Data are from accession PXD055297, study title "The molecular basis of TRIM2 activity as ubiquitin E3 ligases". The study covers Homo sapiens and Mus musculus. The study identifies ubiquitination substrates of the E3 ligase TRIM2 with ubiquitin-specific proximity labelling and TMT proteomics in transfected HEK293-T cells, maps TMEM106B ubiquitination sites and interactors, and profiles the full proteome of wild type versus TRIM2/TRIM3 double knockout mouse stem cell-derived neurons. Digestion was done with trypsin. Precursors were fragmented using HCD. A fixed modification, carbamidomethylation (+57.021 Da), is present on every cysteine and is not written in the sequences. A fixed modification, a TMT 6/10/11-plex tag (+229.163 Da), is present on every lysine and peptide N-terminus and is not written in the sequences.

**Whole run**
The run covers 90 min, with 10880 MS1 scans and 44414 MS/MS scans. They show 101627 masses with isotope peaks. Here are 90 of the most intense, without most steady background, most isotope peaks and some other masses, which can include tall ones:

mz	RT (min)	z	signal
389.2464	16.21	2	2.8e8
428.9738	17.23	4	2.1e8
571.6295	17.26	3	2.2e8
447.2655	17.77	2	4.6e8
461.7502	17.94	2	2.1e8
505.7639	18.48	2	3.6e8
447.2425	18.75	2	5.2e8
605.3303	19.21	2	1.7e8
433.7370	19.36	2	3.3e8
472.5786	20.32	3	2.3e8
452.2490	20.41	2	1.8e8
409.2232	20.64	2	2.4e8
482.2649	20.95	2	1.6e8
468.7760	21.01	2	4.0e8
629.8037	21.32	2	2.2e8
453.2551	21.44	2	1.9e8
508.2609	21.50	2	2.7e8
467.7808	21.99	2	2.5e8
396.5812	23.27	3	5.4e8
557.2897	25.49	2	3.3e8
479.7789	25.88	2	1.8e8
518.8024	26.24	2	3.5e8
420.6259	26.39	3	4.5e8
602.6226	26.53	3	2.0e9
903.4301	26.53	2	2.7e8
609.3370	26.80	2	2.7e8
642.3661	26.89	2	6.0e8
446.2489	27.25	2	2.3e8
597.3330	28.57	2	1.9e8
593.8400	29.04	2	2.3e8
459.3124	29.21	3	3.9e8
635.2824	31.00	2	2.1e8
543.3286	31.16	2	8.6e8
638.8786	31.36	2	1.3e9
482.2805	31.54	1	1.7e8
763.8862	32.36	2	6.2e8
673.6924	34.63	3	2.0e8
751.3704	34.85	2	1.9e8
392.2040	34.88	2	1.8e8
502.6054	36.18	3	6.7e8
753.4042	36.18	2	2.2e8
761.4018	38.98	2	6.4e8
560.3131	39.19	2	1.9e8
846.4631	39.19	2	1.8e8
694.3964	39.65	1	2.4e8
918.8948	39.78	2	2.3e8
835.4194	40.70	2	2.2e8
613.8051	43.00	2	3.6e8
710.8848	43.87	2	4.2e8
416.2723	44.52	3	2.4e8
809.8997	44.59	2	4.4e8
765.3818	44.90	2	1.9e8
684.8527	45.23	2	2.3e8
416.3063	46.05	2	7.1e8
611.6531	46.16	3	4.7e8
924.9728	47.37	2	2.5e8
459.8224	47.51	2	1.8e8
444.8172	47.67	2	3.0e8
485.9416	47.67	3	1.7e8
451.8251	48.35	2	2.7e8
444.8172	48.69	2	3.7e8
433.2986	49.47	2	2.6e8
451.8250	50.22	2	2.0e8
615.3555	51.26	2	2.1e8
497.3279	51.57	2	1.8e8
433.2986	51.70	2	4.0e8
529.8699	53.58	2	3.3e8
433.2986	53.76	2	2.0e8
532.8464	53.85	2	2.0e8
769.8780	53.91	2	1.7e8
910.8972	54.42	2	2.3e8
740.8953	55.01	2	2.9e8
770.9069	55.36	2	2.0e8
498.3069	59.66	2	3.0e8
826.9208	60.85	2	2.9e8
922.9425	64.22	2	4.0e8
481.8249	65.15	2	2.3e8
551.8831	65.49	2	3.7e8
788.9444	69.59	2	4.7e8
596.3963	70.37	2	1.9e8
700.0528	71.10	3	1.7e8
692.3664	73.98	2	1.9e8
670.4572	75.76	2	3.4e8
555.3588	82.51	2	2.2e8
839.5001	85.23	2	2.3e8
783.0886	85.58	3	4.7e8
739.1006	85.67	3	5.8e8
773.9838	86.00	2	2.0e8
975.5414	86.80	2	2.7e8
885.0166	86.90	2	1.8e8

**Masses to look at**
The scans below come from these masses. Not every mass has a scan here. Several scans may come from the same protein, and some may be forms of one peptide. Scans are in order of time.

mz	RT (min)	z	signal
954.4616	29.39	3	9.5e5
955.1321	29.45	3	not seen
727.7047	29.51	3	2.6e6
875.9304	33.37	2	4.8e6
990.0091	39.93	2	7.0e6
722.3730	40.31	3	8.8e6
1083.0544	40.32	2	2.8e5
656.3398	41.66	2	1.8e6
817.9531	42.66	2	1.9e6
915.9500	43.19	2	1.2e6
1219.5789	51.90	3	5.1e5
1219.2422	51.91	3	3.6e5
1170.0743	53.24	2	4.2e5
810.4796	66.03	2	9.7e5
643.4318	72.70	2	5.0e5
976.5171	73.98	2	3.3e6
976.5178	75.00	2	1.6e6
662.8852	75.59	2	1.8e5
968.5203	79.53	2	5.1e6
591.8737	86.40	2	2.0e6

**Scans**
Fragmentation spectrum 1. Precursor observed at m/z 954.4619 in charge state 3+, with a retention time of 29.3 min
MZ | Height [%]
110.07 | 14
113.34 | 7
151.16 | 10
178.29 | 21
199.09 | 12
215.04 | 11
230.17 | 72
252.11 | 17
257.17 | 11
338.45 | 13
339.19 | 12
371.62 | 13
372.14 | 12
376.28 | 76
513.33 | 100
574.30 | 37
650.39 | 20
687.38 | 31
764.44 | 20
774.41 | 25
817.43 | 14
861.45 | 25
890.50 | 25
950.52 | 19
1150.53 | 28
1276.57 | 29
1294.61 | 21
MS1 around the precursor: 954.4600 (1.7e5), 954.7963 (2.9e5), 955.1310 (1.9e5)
Interpretation: SEQLSSSSDGSLESCQSVNHHK, probability 99%
Protein: Sentrin-specific protease 7 (Senp7, Q8BUH8)
Annotation:
* 513.33 = y2
* 376.28 = y1
* 230.17 = whole tag
* 574.30 = b3
* 687.38 = b4
* 1276.57 = b11-H2O
* 1150.53 = b9
* 774.41 = b5
* 861.45 = b6
* 1294.61 = b11
* 650.39 = y3
* 764.44 = y4
* 950.52 = y6
* 252.11 = int(NH)
* 110.07 = Imm-H
* 257.17 = y2++

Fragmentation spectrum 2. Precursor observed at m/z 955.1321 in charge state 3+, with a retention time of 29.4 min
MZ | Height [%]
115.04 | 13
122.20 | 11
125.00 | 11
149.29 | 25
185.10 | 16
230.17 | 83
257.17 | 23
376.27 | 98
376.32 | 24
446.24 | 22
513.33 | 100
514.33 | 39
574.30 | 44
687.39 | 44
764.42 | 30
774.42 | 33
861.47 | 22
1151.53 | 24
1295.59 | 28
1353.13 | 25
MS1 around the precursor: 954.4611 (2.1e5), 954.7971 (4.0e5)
Interpretation: SEQLSSSSDGSLESCQSVNHHK with an M+2 precursor, probability 90%
Protein: Sentrin-specific protease 7 (Senp7, Q8BUH8)
Annotation:
* 513.33 = y2
* 376.27 = y1
* 230.17 = whole tag
* 687.39 = b4
* 574.30 = b3
* 774.42 = b5
* 257.17 = y2++
* 861.47 = b6
* 446.24 = b2

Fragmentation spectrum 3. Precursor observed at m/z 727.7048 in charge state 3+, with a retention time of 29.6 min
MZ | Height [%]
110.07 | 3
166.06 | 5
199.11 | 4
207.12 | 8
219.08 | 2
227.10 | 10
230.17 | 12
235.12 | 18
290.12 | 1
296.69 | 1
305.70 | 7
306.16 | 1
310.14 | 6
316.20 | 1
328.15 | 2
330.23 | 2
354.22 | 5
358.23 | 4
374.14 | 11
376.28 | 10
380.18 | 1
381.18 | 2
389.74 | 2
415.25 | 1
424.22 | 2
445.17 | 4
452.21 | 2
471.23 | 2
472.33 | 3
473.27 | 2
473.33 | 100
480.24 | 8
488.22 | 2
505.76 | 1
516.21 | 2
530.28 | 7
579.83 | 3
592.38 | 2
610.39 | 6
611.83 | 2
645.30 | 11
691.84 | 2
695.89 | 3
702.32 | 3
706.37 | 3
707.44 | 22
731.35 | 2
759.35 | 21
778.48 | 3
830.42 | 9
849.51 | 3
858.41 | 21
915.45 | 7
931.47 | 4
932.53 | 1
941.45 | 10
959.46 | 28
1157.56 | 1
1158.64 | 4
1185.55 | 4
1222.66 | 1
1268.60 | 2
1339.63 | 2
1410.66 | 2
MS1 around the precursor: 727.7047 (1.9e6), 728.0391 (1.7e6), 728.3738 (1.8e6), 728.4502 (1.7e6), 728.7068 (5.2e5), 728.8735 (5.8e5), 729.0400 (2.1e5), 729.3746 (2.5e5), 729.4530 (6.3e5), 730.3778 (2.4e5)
Interpretation: QGDDGGVTPEM[Oxidation]AAPHPK, probability 99%
Protein: Sentrin-specific protease 7 (Senp7, Q8BUH8)
Annotation:
* 473.33 = y2
* 959.46 = b8
* 707.44 = y4
* 858.41 = b7
* 759.35 = b6
* 235.12 = int(PH)
* 230.17 = whole tag
* 645.30 = b4
* 374.14 = int(PEM[Oxidation])
* 941.45 = b8-H2O
* 376.28 = y1
* 227.10 = int(PE)
* 830.42 = a7
* 207.12 = int(PH-CO)
* 305.70 = y3++
* 530.28 = b3
* 610.39 = y3
* 310.14 = int(TPE-H2O)
* 354.22 = y4++
* 931.47 = a8
* 358.23 = b1
* 199.11 = int(TP)
* 1185.55 = b10
* 445.17 = int(PEM[Oxidation]A)
* 579.83 = y9-CH4SO++
* 778.48 = y5
* 110.07 = Imm-H
* 706.37 = precursor-CH4SO+++
* 849.51 = y6
* 702.32 = b5
* 611.83 = y9++
* 1410.66 = b13-CH4SO
* 219.08 = int(M[Oxidation]A)
* 516.21 = int(PEM[Oxidation]AA)
* 1339.63 = b12-CH4SO
* 389.74 = y5++
* 330.23 = a1
* 328.15 = int(TPE)
* 731.35 = a6
* 1268.60 = b11-CH4SO
* 592.38 = y3-H2O
* 1157.56 = a10
* 290.12 = int(M[Oxidation]AA)
* 415.25 = b2
* 306.16 = int(APH)
* 1222.66 = y9

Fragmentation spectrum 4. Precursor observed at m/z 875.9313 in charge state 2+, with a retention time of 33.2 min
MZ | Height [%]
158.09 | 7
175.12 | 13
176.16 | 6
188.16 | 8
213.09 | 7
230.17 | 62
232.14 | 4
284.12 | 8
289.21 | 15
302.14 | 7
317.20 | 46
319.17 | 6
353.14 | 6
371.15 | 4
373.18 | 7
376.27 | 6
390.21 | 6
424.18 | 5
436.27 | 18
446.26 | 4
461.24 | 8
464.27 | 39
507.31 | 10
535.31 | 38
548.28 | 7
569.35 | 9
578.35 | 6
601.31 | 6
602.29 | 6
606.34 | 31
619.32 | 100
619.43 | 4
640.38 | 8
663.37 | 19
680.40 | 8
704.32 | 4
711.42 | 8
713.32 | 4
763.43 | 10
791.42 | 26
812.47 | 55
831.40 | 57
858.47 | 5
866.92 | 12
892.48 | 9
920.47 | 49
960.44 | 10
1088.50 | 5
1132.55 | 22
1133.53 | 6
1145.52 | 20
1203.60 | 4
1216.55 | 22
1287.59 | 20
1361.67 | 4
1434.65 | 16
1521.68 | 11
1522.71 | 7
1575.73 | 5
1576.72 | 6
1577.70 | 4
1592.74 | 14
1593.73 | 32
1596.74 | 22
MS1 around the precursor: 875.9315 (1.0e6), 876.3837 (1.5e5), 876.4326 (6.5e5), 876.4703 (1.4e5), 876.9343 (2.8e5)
Interpretation: SFAAGQEPDASAASGR, probability 99%
Protein: Sentrin-specific protease 7 (Senp7, Q8BUH8)
Annotation:
* 619.32 = y7
* 230.17 = whole tag
* 831.40 = y9
* 920.47 = b7
* 317.20 = b1
* 464.27 = b2
* 535.31 = b3
* 606.34 = b4
* 791.42 = b6
* 1132.55 = b9
* 1216.55 = y13
* 1287.59 = y14
* 1145.52 = y12
* 663.37 = b5
* 436.27 = a2
* 1434.65 = y15
* 289.21 = a1
* 175.12 = y1
* 866.92 = precursor-H2O++
* 763.43 = a6
* 960.44 = y10
* 507.31 = a3
* 892.48 = a7
* 461.24 = y5
* 284.12 = int(PDA)
* 302.14 = y3-NH3
* 548.28 = y6
* 158.09 = y1-NH3
* 373.18 = y4-NH3
* 213.09 = int(PD)
* 578.35 = a4
* 1576.72 = b15
* 390.21 = y4
* 319.17 = y3
* 602.29 = y7-NH3
* 601.31 = y7-H2O
* 1088.50 = y11
* 232.14 = y2
* 371.15 = int(PDAS)
* 1203.60 = b10
* 1361.67 = b12
* 446.26 = b2-H2O

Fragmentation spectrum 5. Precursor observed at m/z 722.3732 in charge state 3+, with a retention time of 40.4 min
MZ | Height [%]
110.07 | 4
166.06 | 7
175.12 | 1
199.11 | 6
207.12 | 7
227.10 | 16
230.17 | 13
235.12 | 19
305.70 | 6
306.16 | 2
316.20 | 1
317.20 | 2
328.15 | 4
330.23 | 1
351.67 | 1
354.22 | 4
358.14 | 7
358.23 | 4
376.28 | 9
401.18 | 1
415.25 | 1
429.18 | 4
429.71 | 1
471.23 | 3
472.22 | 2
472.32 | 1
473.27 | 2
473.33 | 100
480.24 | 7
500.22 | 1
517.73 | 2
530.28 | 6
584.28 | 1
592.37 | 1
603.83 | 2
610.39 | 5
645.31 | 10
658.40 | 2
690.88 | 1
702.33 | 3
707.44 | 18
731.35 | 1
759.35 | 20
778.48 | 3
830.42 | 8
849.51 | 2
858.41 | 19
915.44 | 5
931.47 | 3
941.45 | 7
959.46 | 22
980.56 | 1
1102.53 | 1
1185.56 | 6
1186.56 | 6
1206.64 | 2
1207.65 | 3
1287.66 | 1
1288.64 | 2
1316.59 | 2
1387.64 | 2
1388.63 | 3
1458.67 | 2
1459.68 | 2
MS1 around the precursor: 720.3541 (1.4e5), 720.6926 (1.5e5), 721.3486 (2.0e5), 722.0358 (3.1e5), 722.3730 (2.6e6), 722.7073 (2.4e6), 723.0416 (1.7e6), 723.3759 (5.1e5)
Compared with scan 3, this peptide measures about 15.99 Da lighter. Recurring here: that scan's y1, y2, y3, y3++, y4, y4++, y5 and y6. Shifted by that mass, divided by the ion's charge: scan 3's y9 to 1206.64, y9++ to 603.83.
Interpretation: QGDDGGVTPEMAAPHPK, probability 99%
Protein: Sentrin-specific protease 7 (Senp7, Q8BUH8)
Annotation:
* 473.33 = y2
* 959.46 = b8
* 759.35 = b6
* 235.12 = int(PH)
* 858.41 = b7
* 707.44 = y4
* 227.10 = int(PE)
* 230.17 = whole tag
* 645.31 = b4
* 376.28 = y1
* 830.42 = a7
* 358.14 = int(PEM)
* 207.12 = int(PH-CO)
* 941.45 = b8-H2O
* 199.11 = int(TP)
* 1186.56 = b10 M+1
* 1185.56 = b10
* 305.70 = y3++
* 530.28 = b3
* 610.39 = y3
* 354.22 = y4++
* 110.07 = Imm-H
* 328.15 = int(TPE)
* 358.23 = b1
* 429.18 = int(PEMA)
* 1388.63 = b12 M+1
* 778.48 = y5
* 702.33 = b5
* 931.47 = a8
* 1207.65 = y9 M+1
* 849.51 = y6
* 1387.64 = b12
* 1459.68 = b13 M+1
* 1206.64 = y9
* 1316.59 = b11
* 603.83 = y9++
* 1458.67 = b13
* 306.16 = int(APH)
* 500.22 = int(PEMAA)
* 980.56 = y7
* 731.35 = a6
* 330.23 = a1
* 415.25 = b2

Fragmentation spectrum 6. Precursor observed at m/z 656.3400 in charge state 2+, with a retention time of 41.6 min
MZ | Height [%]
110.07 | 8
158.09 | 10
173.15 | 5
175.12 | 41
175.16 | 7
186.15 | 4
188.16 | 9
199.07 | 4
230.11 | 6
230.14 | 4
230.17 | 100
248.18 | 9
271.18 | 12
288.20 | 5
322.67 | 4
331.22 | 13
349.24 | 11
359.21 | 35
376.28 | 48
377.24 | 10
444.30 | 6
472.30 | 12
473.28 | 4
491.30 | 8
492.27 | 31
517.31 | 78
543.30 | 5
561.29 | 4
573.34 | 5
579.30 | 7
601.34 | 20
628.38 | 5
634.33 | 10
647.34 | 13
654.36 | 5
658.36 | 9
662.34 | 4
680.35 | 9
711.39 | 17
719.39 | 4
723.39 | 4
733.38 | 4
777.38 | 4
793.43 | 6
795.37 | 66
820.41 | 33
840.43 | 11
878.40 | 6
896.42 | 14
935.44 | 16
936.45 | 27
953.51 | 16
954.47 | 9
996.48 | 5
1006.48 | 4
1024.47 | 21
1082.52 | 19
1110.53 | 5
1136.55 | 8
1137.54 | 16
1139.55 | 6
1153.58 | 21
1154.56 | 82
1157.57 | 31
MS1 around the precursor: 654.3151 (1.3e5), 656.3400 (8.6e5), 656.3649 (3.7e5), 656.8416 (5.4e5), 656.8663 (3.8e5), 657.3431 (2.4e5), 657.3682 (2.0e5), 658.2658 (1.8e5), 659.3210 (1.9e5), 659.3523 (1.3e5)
Interpretation: FWDM[Oxidation]AQLR, probability 70% / FDWM[Oxidation]AQLR, probability 25%
Protein: WD repeat-containing protein 55 (WDR55, Q9H6Y2, Homo sapiens), if the peptide is right
Annotation, taking the likeliest candidate:
* 230.17 = whole tag
* 175.12 = y1
* 1024.47 = b6
* 935.44 = y7
* 896.42 = b5
* 647.34 = precursor-H2O++
* 271.18 = y2-NH3
* 349.24 = a1
* 634.33 = y5
* 377.24 = b1
* 158.09 = y1-NH3
* 878.40 = b5-H2O
* 996.48 = a6
* 288.20 = y2
* 1006.48 = b6-H2O

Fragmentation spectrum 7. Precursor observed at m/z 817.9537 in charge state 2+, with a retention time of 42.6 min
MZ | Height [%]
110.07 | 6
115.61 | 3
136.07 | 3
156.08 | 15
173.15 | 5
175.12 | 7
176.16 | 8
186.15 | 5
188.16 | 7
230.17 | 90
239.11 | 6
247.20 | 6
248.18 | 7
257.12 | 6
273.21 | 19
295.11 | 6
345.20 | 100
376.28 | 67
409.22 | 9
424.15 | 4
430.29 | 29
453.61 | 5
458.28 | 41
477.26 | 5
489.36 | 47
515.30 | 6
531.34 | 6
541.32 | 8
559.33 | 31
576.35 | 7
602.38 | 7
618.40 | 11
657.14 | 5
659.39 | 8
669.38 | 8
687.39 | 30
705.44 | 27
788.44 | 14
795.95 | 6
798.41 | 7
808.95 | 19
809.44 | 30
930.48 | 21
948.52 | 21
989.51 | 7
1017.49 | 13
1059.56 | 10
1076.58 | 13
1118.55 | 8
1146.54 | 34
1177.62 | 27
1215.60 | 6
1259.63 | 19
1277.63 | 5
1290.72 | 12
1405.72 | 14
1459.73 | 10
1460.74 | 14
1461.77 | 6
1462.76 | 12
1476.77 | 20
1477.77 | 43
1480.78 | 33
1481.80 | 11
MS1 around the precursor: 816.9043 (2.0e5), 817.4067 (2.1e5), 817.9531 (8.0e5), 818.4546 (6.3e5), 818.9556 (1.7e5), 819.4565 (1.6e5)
Interpretation: DITQENSELK, probability 99%
Protein: Transmembrane anterior posterior transformation protein 1 (Tapt1, Q4VBD2)
Annotation:
* 345.20 = b1
* 230.17 = whole tag
* 376.28 = y1
* 489.36 = y2
* 458.28 = b2
* 1146.54 = b8
* 559.33 = b3
* 809.44 = precursor-NH3++
* 687.39 = b4
* 430.29 = a2
* 1177.62 = y8
* 705.44 = y4
* 930.48 = b6
* 948.52 = y6
* 1259.63 = b9
* 808.95 = precursor-H2O++
* 1076.58 = y7
* 1017.49 = b7
* 1290.72 = y9
* 618.40 = y3
* 1059.56 = y7-NH3
* 1118.55 = a8
* 541.32 = b3-H2O
* 659.39 = a4
* 669.38 = b4-H2O
* 798.41 = b5-H2O
* 989.51 = a7
* 531.34 = a3

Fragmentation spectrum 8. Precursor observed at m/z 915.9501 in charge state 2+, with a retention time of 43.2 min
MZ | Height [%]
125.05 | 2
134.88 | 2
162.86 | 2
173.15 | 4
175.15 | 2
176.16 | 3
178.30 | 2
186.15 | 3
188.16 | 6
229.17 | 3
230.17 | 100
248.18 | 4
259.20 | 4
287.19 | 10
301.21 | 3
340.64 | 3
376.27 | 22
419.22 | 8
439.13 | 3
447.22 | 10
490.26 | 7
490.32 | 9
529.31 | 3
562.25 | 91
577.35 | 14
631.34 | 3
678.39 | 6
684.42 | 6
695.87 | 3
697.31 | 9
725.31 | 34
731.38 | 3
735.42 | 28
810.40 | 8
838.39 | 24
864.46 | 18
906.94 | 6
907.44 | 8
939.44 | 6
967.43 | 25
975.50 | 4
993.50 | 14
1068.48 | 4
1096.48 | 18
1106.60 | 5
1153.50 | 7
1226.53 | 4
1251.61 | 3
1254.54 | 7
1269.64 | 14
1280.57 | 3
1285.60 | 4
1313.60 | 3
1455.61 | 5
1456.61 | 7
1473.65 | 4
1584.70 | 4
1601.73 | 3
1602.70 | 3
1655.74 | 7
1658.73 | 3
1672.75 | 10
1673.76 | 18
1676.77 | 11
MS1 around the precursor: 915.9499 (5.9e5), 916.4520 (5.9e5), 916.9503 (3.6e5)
Interpretation: GCDYLEEGTSNK, probability 99%
Protein: Sentrin-specific protease 7 (Senp7, Q8BUH8)
Annotation:
* 230.17 = whole tag
* 562.25 = b3
* 725.31 = b4
* 735.42 = y5
* 967.43 = b6
* 838.39 = b5
* 376.27 = y1
* 1096.48 = b7
* 864.46 = y6
* 577.35 = y3
* 993.50 = y7
* 1269.64 = y9
* 447.22 = b2
* 287.19 = b1
* 490.32 = y2
* 697.31 = a4
* 419.22 = a2
* 907.44 = precursor-NH3++
* 810.40 = a5
* 1456.61 = b11 M+1
* 1153.50 = b8
* 1254.54 = b9
* 906.94 = precursor-H2O++
* 678.39 = y4
* 939.44 = a6
* 1106.60 = y8
* 1455.61 = b11
* 1068.48 = a7
* 259.20 = a1
* 439.13 = int(CDY)

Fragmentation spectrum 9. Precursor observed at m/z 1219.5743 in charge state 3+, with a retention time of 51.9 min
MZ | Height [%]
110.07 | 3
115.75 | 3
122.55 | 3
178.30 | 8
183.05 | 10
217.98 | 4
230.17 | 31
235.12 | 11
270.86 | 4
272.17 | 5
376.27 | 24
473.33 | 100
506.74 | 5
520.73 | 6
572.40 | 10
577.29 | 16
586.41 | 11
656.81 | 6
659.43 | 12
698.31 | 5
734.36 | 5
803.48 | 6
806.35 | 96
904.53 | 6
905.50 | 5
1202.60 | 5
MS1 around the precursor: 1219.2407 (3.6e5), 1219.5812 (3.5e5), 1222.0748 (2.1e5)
Interpretation: MTDNDPHTTSTVSTSAEDSQSTEVN[Deamidated]MSVPK with an M+1 precursor, probability 55% / MTDNDPHTTSTVSTSAEDSQSTEVNMSVPK with an M+2 precursor, probability 30% / none of these, probability 15%
Protein: Sentrin-specific protease 7 (Senp7, Q8BUH8)
Annotation, taking the likeliest candidate:
* 473.33 = y2
* 806.35 = b5
* 230.17 = whole tag
* 376.27 = y1
* 577.29 = b3
* 659.43 = y4
* 235.12 = int(PH)
* 572.40 = y3
* 520.73 = b7++
* 905.50 = y6
* 110.07 = Imm-H

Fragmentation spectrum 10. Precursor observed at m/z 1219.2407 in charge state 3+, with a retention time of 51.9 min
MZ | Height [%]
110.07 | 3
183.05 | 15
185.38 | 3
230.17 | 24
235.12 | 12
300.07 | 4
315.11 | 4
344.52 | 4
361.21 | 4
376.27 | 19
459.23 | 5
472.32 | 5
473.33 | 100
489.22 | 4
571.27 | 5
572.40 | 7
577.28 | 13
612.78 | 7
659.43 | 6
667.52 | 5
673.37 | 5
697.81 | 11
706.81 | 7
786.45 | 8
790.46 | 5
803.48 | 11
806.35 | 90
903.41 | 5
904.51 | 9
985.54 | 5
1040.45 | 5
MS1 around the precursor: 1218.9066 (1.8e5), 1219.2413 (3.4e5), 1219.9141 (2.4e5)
Interpretation: MTDNDPHTTSTVSTSAEDSQSTEVNMSVPK with an M+1 precursor, probability 85% / none of these, probability 15%
Protein: Sentrin-specific protease 7 (Senp7, Q8BUH8)
Annotation:
* 473.33 = y2
* 806.35 = b5
* 230.17 = whole tag
* 376.27 = y1
* 577.28 = b3
* 235.12 = int(PH)
* 904.51 = y6
* 706.81 = b11-H2O++
* 572.40 = y3
* 612.78 = b9-H2O++
* 659.43 = y4
* 790.46 = y5
* 571.27 = b8++
* 1040.45 = b7
* 903.41 = b6
* 361.21 = b1
* 110.07 = Imm-H

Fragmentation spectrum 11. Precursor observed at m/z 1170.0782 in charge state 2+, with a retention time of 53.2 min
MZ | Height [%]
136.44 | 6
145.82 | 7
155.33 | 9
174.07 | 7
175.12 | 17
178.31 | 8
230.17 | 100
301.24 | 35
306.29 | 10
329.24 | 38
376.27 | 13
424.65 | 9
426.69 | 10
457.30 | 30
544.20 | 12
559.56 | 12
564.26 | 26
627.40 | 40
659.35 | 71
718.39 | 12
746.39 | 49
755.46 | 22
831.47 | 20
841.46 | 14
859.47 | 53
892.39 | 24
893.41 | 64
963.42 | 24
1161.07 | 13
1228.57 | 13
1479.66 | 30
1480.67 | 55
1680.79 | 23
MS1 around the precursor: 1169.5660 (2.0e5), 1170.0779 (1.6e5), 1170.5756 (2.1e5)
Interpretation: VQSDSLPSTSVDSIETCQR with an M+1 precursor, probability 90%
Protein: Sentrin-specific protease 7 (Senp7, Q8BUH8)
Annotation:
* 230.17 = whole tag
* 659.35 = b4
* 893.41 = y7
* 1480.67 = y13 M+1
* 859.47 = b6
* 746.39 = b5
* 329.24 = b1
* 301.24 = a1
* 1479.66 = y13
* 457.30 = b2
* 564.26 = y4
* 831.47 = a6
* 175.12 = y1
* 841.46 = b6-H2O
* 1161.07 = precursor-NH3++
* 718.39 = a5

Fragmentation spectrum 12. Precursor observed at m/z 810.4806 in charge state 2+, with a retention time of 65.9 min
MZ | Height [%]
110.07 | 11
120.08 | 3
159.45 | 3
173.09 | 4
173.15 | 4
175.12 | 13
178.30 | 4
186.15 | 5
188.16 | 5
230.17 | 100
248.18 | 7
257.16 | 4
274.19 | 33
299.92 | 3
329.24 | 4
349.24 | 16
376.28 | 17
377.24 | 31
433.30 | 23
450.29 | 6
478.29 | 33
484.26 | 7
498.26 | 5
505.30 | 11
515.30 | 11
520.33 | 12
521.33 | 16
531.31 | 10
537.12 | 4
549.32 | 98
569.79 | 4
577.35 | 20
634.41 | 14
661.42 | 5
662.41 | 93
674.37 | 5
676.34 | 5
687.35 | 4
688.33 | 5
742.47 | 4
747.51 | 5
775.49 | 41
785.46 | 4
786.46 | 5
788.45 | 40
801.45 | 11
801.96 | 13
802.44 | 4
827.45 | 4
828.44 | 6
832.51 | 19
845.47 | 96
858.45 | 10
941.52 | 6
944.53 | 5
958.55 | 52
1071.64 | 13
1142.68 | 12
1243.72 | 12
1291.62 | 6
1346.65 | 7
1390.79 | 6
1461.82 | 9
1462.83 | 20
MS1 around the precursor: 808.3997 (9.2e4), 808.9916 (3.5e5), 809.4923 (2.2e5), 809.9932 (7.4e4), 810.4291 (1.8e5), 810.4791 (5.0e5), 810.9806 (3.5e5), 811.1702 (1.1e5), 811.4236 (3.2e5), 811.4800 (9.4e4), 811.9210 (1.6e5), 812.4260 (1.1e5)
Interpretation: FTAIIGPNGSGK, probability 99%
Protein: Structural maintenance of chromosomes protein 1A (Smc1a, Q9CU62)
Annotation:
* 230.17 = whole tag
* 549.32 = b3
* 845.47 = y7
* 662.41 = b4
* 958.55 = y8
* 775.49 = b5
* 788.45 = y6
* 478.29 = b2
* 377.24 = b1
* 433.30 = y2
* 577.35 = y4
* 832.51 = b6
* 376.28 = y1
* 349.24 = a1
* 521.33 = a3
* 634.41 = a4
* 801.96 = precursor-NH3++
* 1071.64 = y9
* 1243.72 = y11
* 1142.68 = y10
* 520.33 = y3
* 531.31 = b3-H2O
* 828.44 = y7-NH3
* 941.52 = y8-NH3
* 450.29 = a2
* 674.37 = y5-NH3
* 827.45 = y7-H2O
* 173.09 = int(TA)
* 120.08 = Imm-F

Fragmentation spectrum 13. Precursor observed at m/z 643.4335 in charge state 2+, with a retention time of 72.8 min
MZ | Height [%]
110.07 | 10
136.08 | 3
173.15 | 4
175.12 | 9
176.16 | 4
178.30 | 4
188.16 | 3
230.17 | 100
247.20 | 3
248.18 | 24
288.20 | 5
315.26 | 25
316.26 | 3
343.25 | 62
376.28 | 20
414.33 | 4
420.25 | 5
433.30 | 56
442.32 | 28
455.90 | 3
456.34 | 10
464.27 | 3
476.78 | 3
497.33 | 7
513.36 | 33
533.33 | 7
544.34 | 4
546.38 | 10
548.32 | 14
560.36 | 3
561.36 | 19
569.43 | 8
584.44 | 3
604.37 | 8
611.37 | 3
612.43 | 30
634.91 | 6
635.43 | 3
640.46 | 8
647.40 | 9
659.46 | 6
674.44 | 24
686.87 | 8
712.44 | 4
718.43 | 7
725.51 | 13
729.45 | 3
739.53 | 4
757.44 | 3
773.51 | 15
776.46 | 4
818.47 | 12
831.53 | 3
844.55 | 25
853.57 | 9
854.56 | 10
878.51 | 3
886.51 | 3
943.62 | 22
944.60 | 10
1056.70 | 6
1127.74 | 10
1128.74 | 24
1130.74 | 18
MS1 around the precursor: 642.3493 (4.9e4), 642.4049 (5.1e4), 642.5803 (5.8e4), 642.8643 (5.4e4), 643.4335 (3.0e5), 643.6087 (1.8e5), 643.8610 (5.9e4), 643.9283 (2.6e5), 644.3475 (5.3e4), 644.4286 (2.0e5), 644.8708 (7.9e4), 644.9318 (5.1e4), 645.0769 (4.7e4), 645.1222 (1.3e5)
Interpretation: LVAVLQGK, probability 99%
Protein: Alanine--tRNA ligase, mitochondrial (Aars2, Q14CH7)
Annotation:
* 230.17 = whole tag
* 343.25 = b1
* 433.30 = y2
* 513.36 = b3
* 612.43 = b4
* 442.32 = b2
* 315.26 = a1
* 844.55 = y6
* 674.44 = y4
* 943.62 = y7
* 376.28 = y1
* 561.36 = y3
* 773.51 = y5
* 725.51 = b5
* 853.57 = b6
* 414.33 = a2

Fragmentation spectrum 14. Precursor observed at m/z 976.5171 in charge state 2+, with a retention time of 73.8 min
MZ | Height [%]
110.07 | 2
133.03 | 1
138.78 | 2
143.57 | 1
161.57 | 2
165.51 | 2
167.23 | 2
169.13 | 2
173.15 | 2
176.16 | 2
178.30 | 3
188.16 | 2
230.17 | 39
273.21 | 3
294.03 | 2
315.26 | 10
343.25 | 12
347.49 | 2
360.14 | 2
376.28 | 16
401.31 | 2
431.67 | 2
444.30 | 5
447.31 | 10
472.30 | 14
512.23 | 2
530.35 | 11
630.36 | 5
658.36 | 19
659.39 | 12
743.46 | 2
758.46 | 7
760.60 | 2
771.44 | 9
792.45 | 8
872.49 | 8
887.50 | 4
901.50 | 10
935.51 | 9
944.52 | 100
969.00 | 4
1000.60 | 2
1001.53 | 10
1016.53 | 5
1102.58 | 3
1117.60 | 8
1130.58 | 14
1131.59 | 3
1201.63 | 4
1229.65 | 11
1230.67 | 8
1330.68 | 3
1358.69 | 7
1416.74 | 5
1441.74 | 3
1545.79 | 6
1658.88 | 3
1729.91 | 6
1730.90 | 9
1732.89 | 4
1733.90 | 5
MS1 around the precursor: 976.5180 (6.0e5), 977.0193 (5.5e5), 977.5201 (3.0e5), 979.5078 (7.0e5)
Interpretation: LEGELTEEVEM[Oxidation]AK, probability 99%
Protein: Structural maintenance of chromosomes protein 1A (Smc1a, Q9CU62)
Annotation:
* 944.52 = precursor-CH4SO++
* 230.17 = whole tag
* 658.36 = b4
* 376.28 = y1
* 472.30 = b2
* 1130.58 = b8
* 659.39 = y4-CH4SO
* 343.25 = b1
* 1229.65 = b9
* 530.35 = y3-CH4SO
* 1001.53 = b7
* 447.31 = y2
* 315.26 = a1
* 771.44 = b5
* 1117.60 = y8-CH4SO
* 872.49 = b6
* 1230.67 = y9-CH4SO
* 758.46 = y5-CH4SO
* 1358.69 = b10
* 630.36 = a4
* 1416.74 = y11-CH4SO
* 444.30 = a2
* 887.50 = y6-CH4SO
* 1102.58 = a8
* 360.14 = int(TEE)

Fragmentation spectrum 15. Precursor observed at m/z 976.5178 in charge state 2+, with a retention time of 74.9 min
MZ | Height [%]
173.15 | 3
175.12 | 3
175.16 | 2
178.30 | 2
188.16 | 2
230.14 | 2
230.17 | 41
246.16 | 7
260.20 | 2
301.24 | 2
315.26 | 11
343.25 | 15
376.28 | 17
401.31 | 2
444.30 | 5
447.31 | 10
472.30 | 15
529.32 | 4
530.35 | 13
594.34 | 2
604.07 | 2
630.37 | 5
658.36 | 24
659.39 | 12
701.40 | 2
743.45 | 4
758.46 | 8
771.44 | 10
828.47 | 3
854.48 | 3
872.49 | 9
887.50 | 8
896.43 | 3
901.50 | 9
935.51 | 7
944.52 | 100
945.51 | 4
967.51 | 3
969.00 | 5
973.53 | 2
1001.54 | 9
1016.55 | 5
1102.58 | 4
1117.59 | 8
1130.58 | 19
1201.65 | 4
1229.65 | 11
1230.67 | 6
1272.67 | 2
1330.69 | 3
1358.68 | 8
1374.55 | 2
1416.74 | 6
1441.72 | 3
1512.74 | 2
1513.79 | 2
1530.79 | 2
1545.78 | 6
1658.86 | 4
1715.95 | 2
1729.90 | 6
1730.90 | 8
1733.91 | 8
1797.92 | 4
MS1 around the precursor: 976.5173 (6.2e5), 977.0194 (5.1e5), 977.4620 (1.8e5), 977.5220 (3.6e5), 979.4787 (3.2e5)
The same precursor as scan 14. Recurring here: scan 14's b5, b6, b7, b8, b9, b10, y1 and y2.
Interpretation: LEGELTEEVEM[Oxidation]AK, probability 99%
Protein: Structural maintenance of chromosomes protein 1A (Smc1a, Q9CU62)
Annotation:
* 944.52 = precursor-CH4SO++
* 230.17 = whole tag
* 658.36 = b4
* 1130.58 = b8
* 376.28 = y1
* 472.30 = b2
* 343.25 = b1
* 530.35 = y3-CH4SO
* 659.39 = y4-CH4SO
* 315.26 = a1
* 1229.65 = b9
* 771.44 = b5
* 447.31 = y2
* 872.49 = b6
* 1001.54 = b7
* 1358.68 = b10
* 1117.59 = y8-CH4SO
* 758.46 = y5-CH4SO
* 887.50 = y6-CH4SO
* 1545.78 = y12-CH4SO
* 1416.74 = y11-CH4SO
* 630.37 = a4
* 1016.55 = y7-CH4SO
* 444.30 = a2
* 1201.65 = a9
* 1102.58 = a8
* 743.45 = a5
* 529.32 = b3
* 1330.69 = a10
* 1441.72 = b11-CH4SO
* 854.48 = b6-H2O
* 967.51 = precursor-H2O++
* 594.34 = y3

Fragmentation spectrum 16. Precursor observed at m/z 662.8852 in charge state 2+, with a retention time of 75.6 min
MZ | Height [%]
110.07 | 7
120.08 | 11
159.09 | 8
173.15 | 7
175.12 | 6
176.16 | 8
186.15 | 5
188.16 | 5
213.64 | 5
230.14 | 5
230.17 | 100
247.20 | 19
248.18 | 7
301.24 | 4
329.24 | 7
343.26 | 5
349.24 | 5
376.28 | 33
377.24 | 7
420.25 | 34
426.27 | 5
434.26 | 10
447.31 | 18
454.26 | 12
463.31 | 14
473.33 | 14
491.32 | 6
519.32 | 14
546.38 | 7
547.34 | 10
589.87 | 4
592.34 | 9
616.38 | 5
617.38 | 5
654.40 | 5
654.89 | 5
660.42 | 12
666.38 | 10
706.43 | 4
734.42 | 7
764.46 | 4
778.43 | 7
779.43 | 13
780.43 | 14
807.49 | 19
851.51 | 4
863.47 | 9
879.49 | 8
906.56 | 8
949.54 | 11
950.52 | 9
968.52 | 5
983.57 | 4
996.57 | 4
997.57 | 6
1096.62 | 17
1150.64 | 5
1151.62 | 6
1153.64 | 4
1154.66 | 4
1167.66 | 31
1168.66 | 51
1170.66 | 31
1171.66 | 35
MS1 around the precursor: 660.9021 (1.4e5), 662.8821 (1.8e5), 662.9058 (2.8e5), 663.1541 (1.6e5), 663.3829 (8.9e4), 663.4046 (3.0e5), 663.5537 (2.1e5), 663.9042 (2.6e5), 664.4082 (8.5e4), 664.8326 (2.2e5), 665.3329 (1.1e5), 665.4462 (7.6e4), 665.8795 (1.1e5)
Interpretation: FGLWESK, probability 90%
Protein: Sentrin-specific protease 7 (Senp7, Q8BUH8)
Annotation:
* 230.17 = whole tag
* 376.28 = y1
* 463.31 = y2
* 120.08 = Imm-F
* 547.34 = b3
* 434.26 = b2
* 592.34 = y3
* 159.09 = Imm-W
* 377.24 = b1
* 778.43 = y4
* 349.24 = a1

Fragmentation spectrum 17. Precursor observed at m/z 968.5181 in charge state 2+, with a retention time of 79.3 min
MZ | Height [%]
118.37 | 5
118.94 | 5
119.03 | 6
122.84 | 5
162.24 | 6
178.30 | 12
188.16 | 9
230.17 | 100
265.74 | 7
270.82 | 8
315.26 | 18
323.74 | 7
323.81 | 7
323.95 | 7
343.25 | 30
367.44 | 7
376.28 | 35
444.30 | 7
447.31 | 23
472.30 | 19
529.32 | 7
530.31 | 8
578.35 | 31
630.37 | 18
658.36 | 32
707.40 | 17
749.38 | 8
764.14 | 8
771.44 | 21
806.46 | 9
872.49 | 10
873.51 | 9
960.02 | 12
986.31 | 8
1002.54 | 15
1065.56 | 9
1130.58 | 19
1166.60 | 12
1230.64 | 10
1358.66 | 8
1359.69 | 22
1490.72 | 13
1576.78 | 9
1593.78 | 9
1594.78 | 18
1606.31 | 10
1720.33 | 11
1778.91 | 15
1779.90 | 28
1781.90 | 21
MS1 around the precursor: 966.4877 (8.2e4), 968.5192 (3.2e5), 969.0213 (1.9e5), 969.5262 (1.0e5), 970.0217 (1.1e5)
Compared with scan 14, this peptide measures about 16.00 Da lighter. The peaks in common include scan 14's b1, b2, b4, b5, b6, b8, y1 and y2.
Interpretation: LEGELTEEVEMAK, probability 99%
Protein: Structural maintenance of chromosomes protein 1A (Smc1a, Q9CU62)
Annotation:
* 230.17 = whole tag
* 376.28 = y1
* 658.36 = b4
* 578.35 = y3
* 343.25 = b1
* 447.31 = y2
* 771.44 = b5
* 472.30 = b2
* 1130.58 = b8
* 315.26 = a1
* 707.40 = y4
* 960.02 = precursor-NH3++
* 872.49 = b6
* 806.46 = y5
* 1593.78 = y12
* 1576.78 = y12-NH3
* 529.32 = b3
* 444.30 = a2

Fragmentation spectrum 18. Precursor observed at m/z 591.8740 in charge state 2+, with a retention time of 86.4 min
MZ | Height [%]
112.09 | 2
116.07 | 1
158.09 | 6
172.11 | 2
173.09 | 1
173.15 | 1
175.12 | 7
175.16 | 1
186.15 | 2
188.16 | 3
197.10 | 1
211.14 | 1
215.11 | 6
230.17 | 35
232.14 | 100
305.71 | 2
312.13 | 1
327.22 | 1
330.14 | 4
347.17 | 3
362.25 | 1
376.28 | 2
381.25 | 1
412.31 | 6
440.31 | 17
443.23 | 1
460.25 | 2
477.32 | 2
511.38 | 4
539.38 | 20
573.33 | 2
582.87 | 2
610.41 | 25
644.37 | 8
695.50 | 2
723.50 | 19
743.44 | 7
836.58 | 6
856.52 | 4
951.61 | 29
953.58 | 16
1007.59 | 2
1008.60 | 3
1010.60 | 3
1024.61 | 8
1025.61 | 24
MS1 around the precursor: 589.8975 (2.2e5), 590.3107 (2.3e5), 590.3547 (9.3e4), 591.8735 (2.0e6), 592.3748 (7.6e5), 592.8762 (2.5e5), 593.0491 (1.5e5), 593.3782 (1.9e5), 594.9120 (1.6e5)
Interpretation: PLVALLDGR, probability 99%
Protein: C-terminal-binding protein 1 (Ctbp1, O88712) (or a close relative)
Annotation:
* 232.14 = y2
* 230.17 = whole tag
* 951.61 = b7
* 610.41 = b4
* 539.38 = b3
* 723.50 = b5
* 440.31 = b2
* 644.37 = y6
* 175.12 = y1
* 743.44 = y7
* 412.31 = a2
* 158.09 = y1-NH3
* 215.11 = y2-NH3
* 836.58 = b6
* 330.14 = y3-NH3
* 856.52 = y8
* 511.38 = a3
* 347.17 = y3
* 573.33 = y5
* 695.50 = a5
* 582.87 = precursor-H2O++
* 460.25 = y4
* 112.09 = Imm-R-NH3
* 443.23 = y4-NH3
* 327.22 = b1

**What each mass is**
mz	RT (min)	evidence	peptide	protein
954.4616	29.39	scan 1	SEQLSSSSDGSLESCQSVNHHK	Senp7
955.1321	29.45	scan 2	SEQLSSSSDGSLESCQSVNHHK with an M+2 precursor	Senp7
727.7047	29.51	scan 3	QGDDGGVTPEM[Oxidation]AAPHPK	Senp7
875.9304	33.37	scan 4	SFAAGQEPDASAASGR	Senp7
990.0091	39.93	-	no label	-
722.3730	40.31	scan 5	QGDDGGVTPEMAAPHPK	Senp7
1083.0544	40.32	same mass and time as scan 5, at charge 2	QGDDGGVTPEMAAPHPK	Senp7
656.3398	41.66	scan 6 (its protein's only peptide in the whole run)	FWDM[Oxidation]AQLR (uncertain)	WDR55, if the peptide is right (rests on one peptide)
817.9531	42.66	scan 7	DITQENSELK	Tapt1
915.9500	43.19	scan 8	GCDYLEEGTSNK	Senp7
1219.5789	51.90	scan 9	MTDNDPHTTSTVSTSAEDSQSTEVN[Deamidated]MSVPK with an M+1 precursor (uncertain)	Senp7
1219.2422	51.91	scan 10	MTDNDPHTTSTVSTSAEDSQSTEVNMSVPK with an M+1 precursor	Senp7
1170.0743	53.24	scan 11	VQSDSLPSTSVDSIETCQR with an M+1 precursor	Senp7
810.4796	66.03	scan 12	FTAIIGPNGSGK	Smc1a
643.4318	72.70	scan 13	LVAVLQGK	Aars2
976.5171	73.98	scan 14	LEGELTEEVEM[Oxidation]AK	Smc1a
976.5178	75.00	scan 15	LEGELTEEVEM[Oxidation]AK	Smc1a
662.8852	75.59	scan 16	FGLWESK	Senp7
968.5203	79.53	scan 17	LEGELTEEVEMAK	Smc1a
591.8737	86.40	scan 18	PLVALLDGR	Ctbp1 (or a close relative)

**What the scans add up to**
- Scans 1, 2, 3, 4, 5, 8, 9, 10, 11 and 16: 7 peptides of Sentrin-specific protease 7 (Senp7, Q8BUH8). These scans cover residues 124-142, 192-213, 241-257, 265-276, 363-378, 559-565 and 885-914 of its 1037 residues.
- Scans 12, 14, 15 and 17: 2 peptides of Structural maintenance of chromosomes protein 1A (Smc1a, Q9CU62). These scans cover residues 27-38 and 455-467 of its 1233 residues.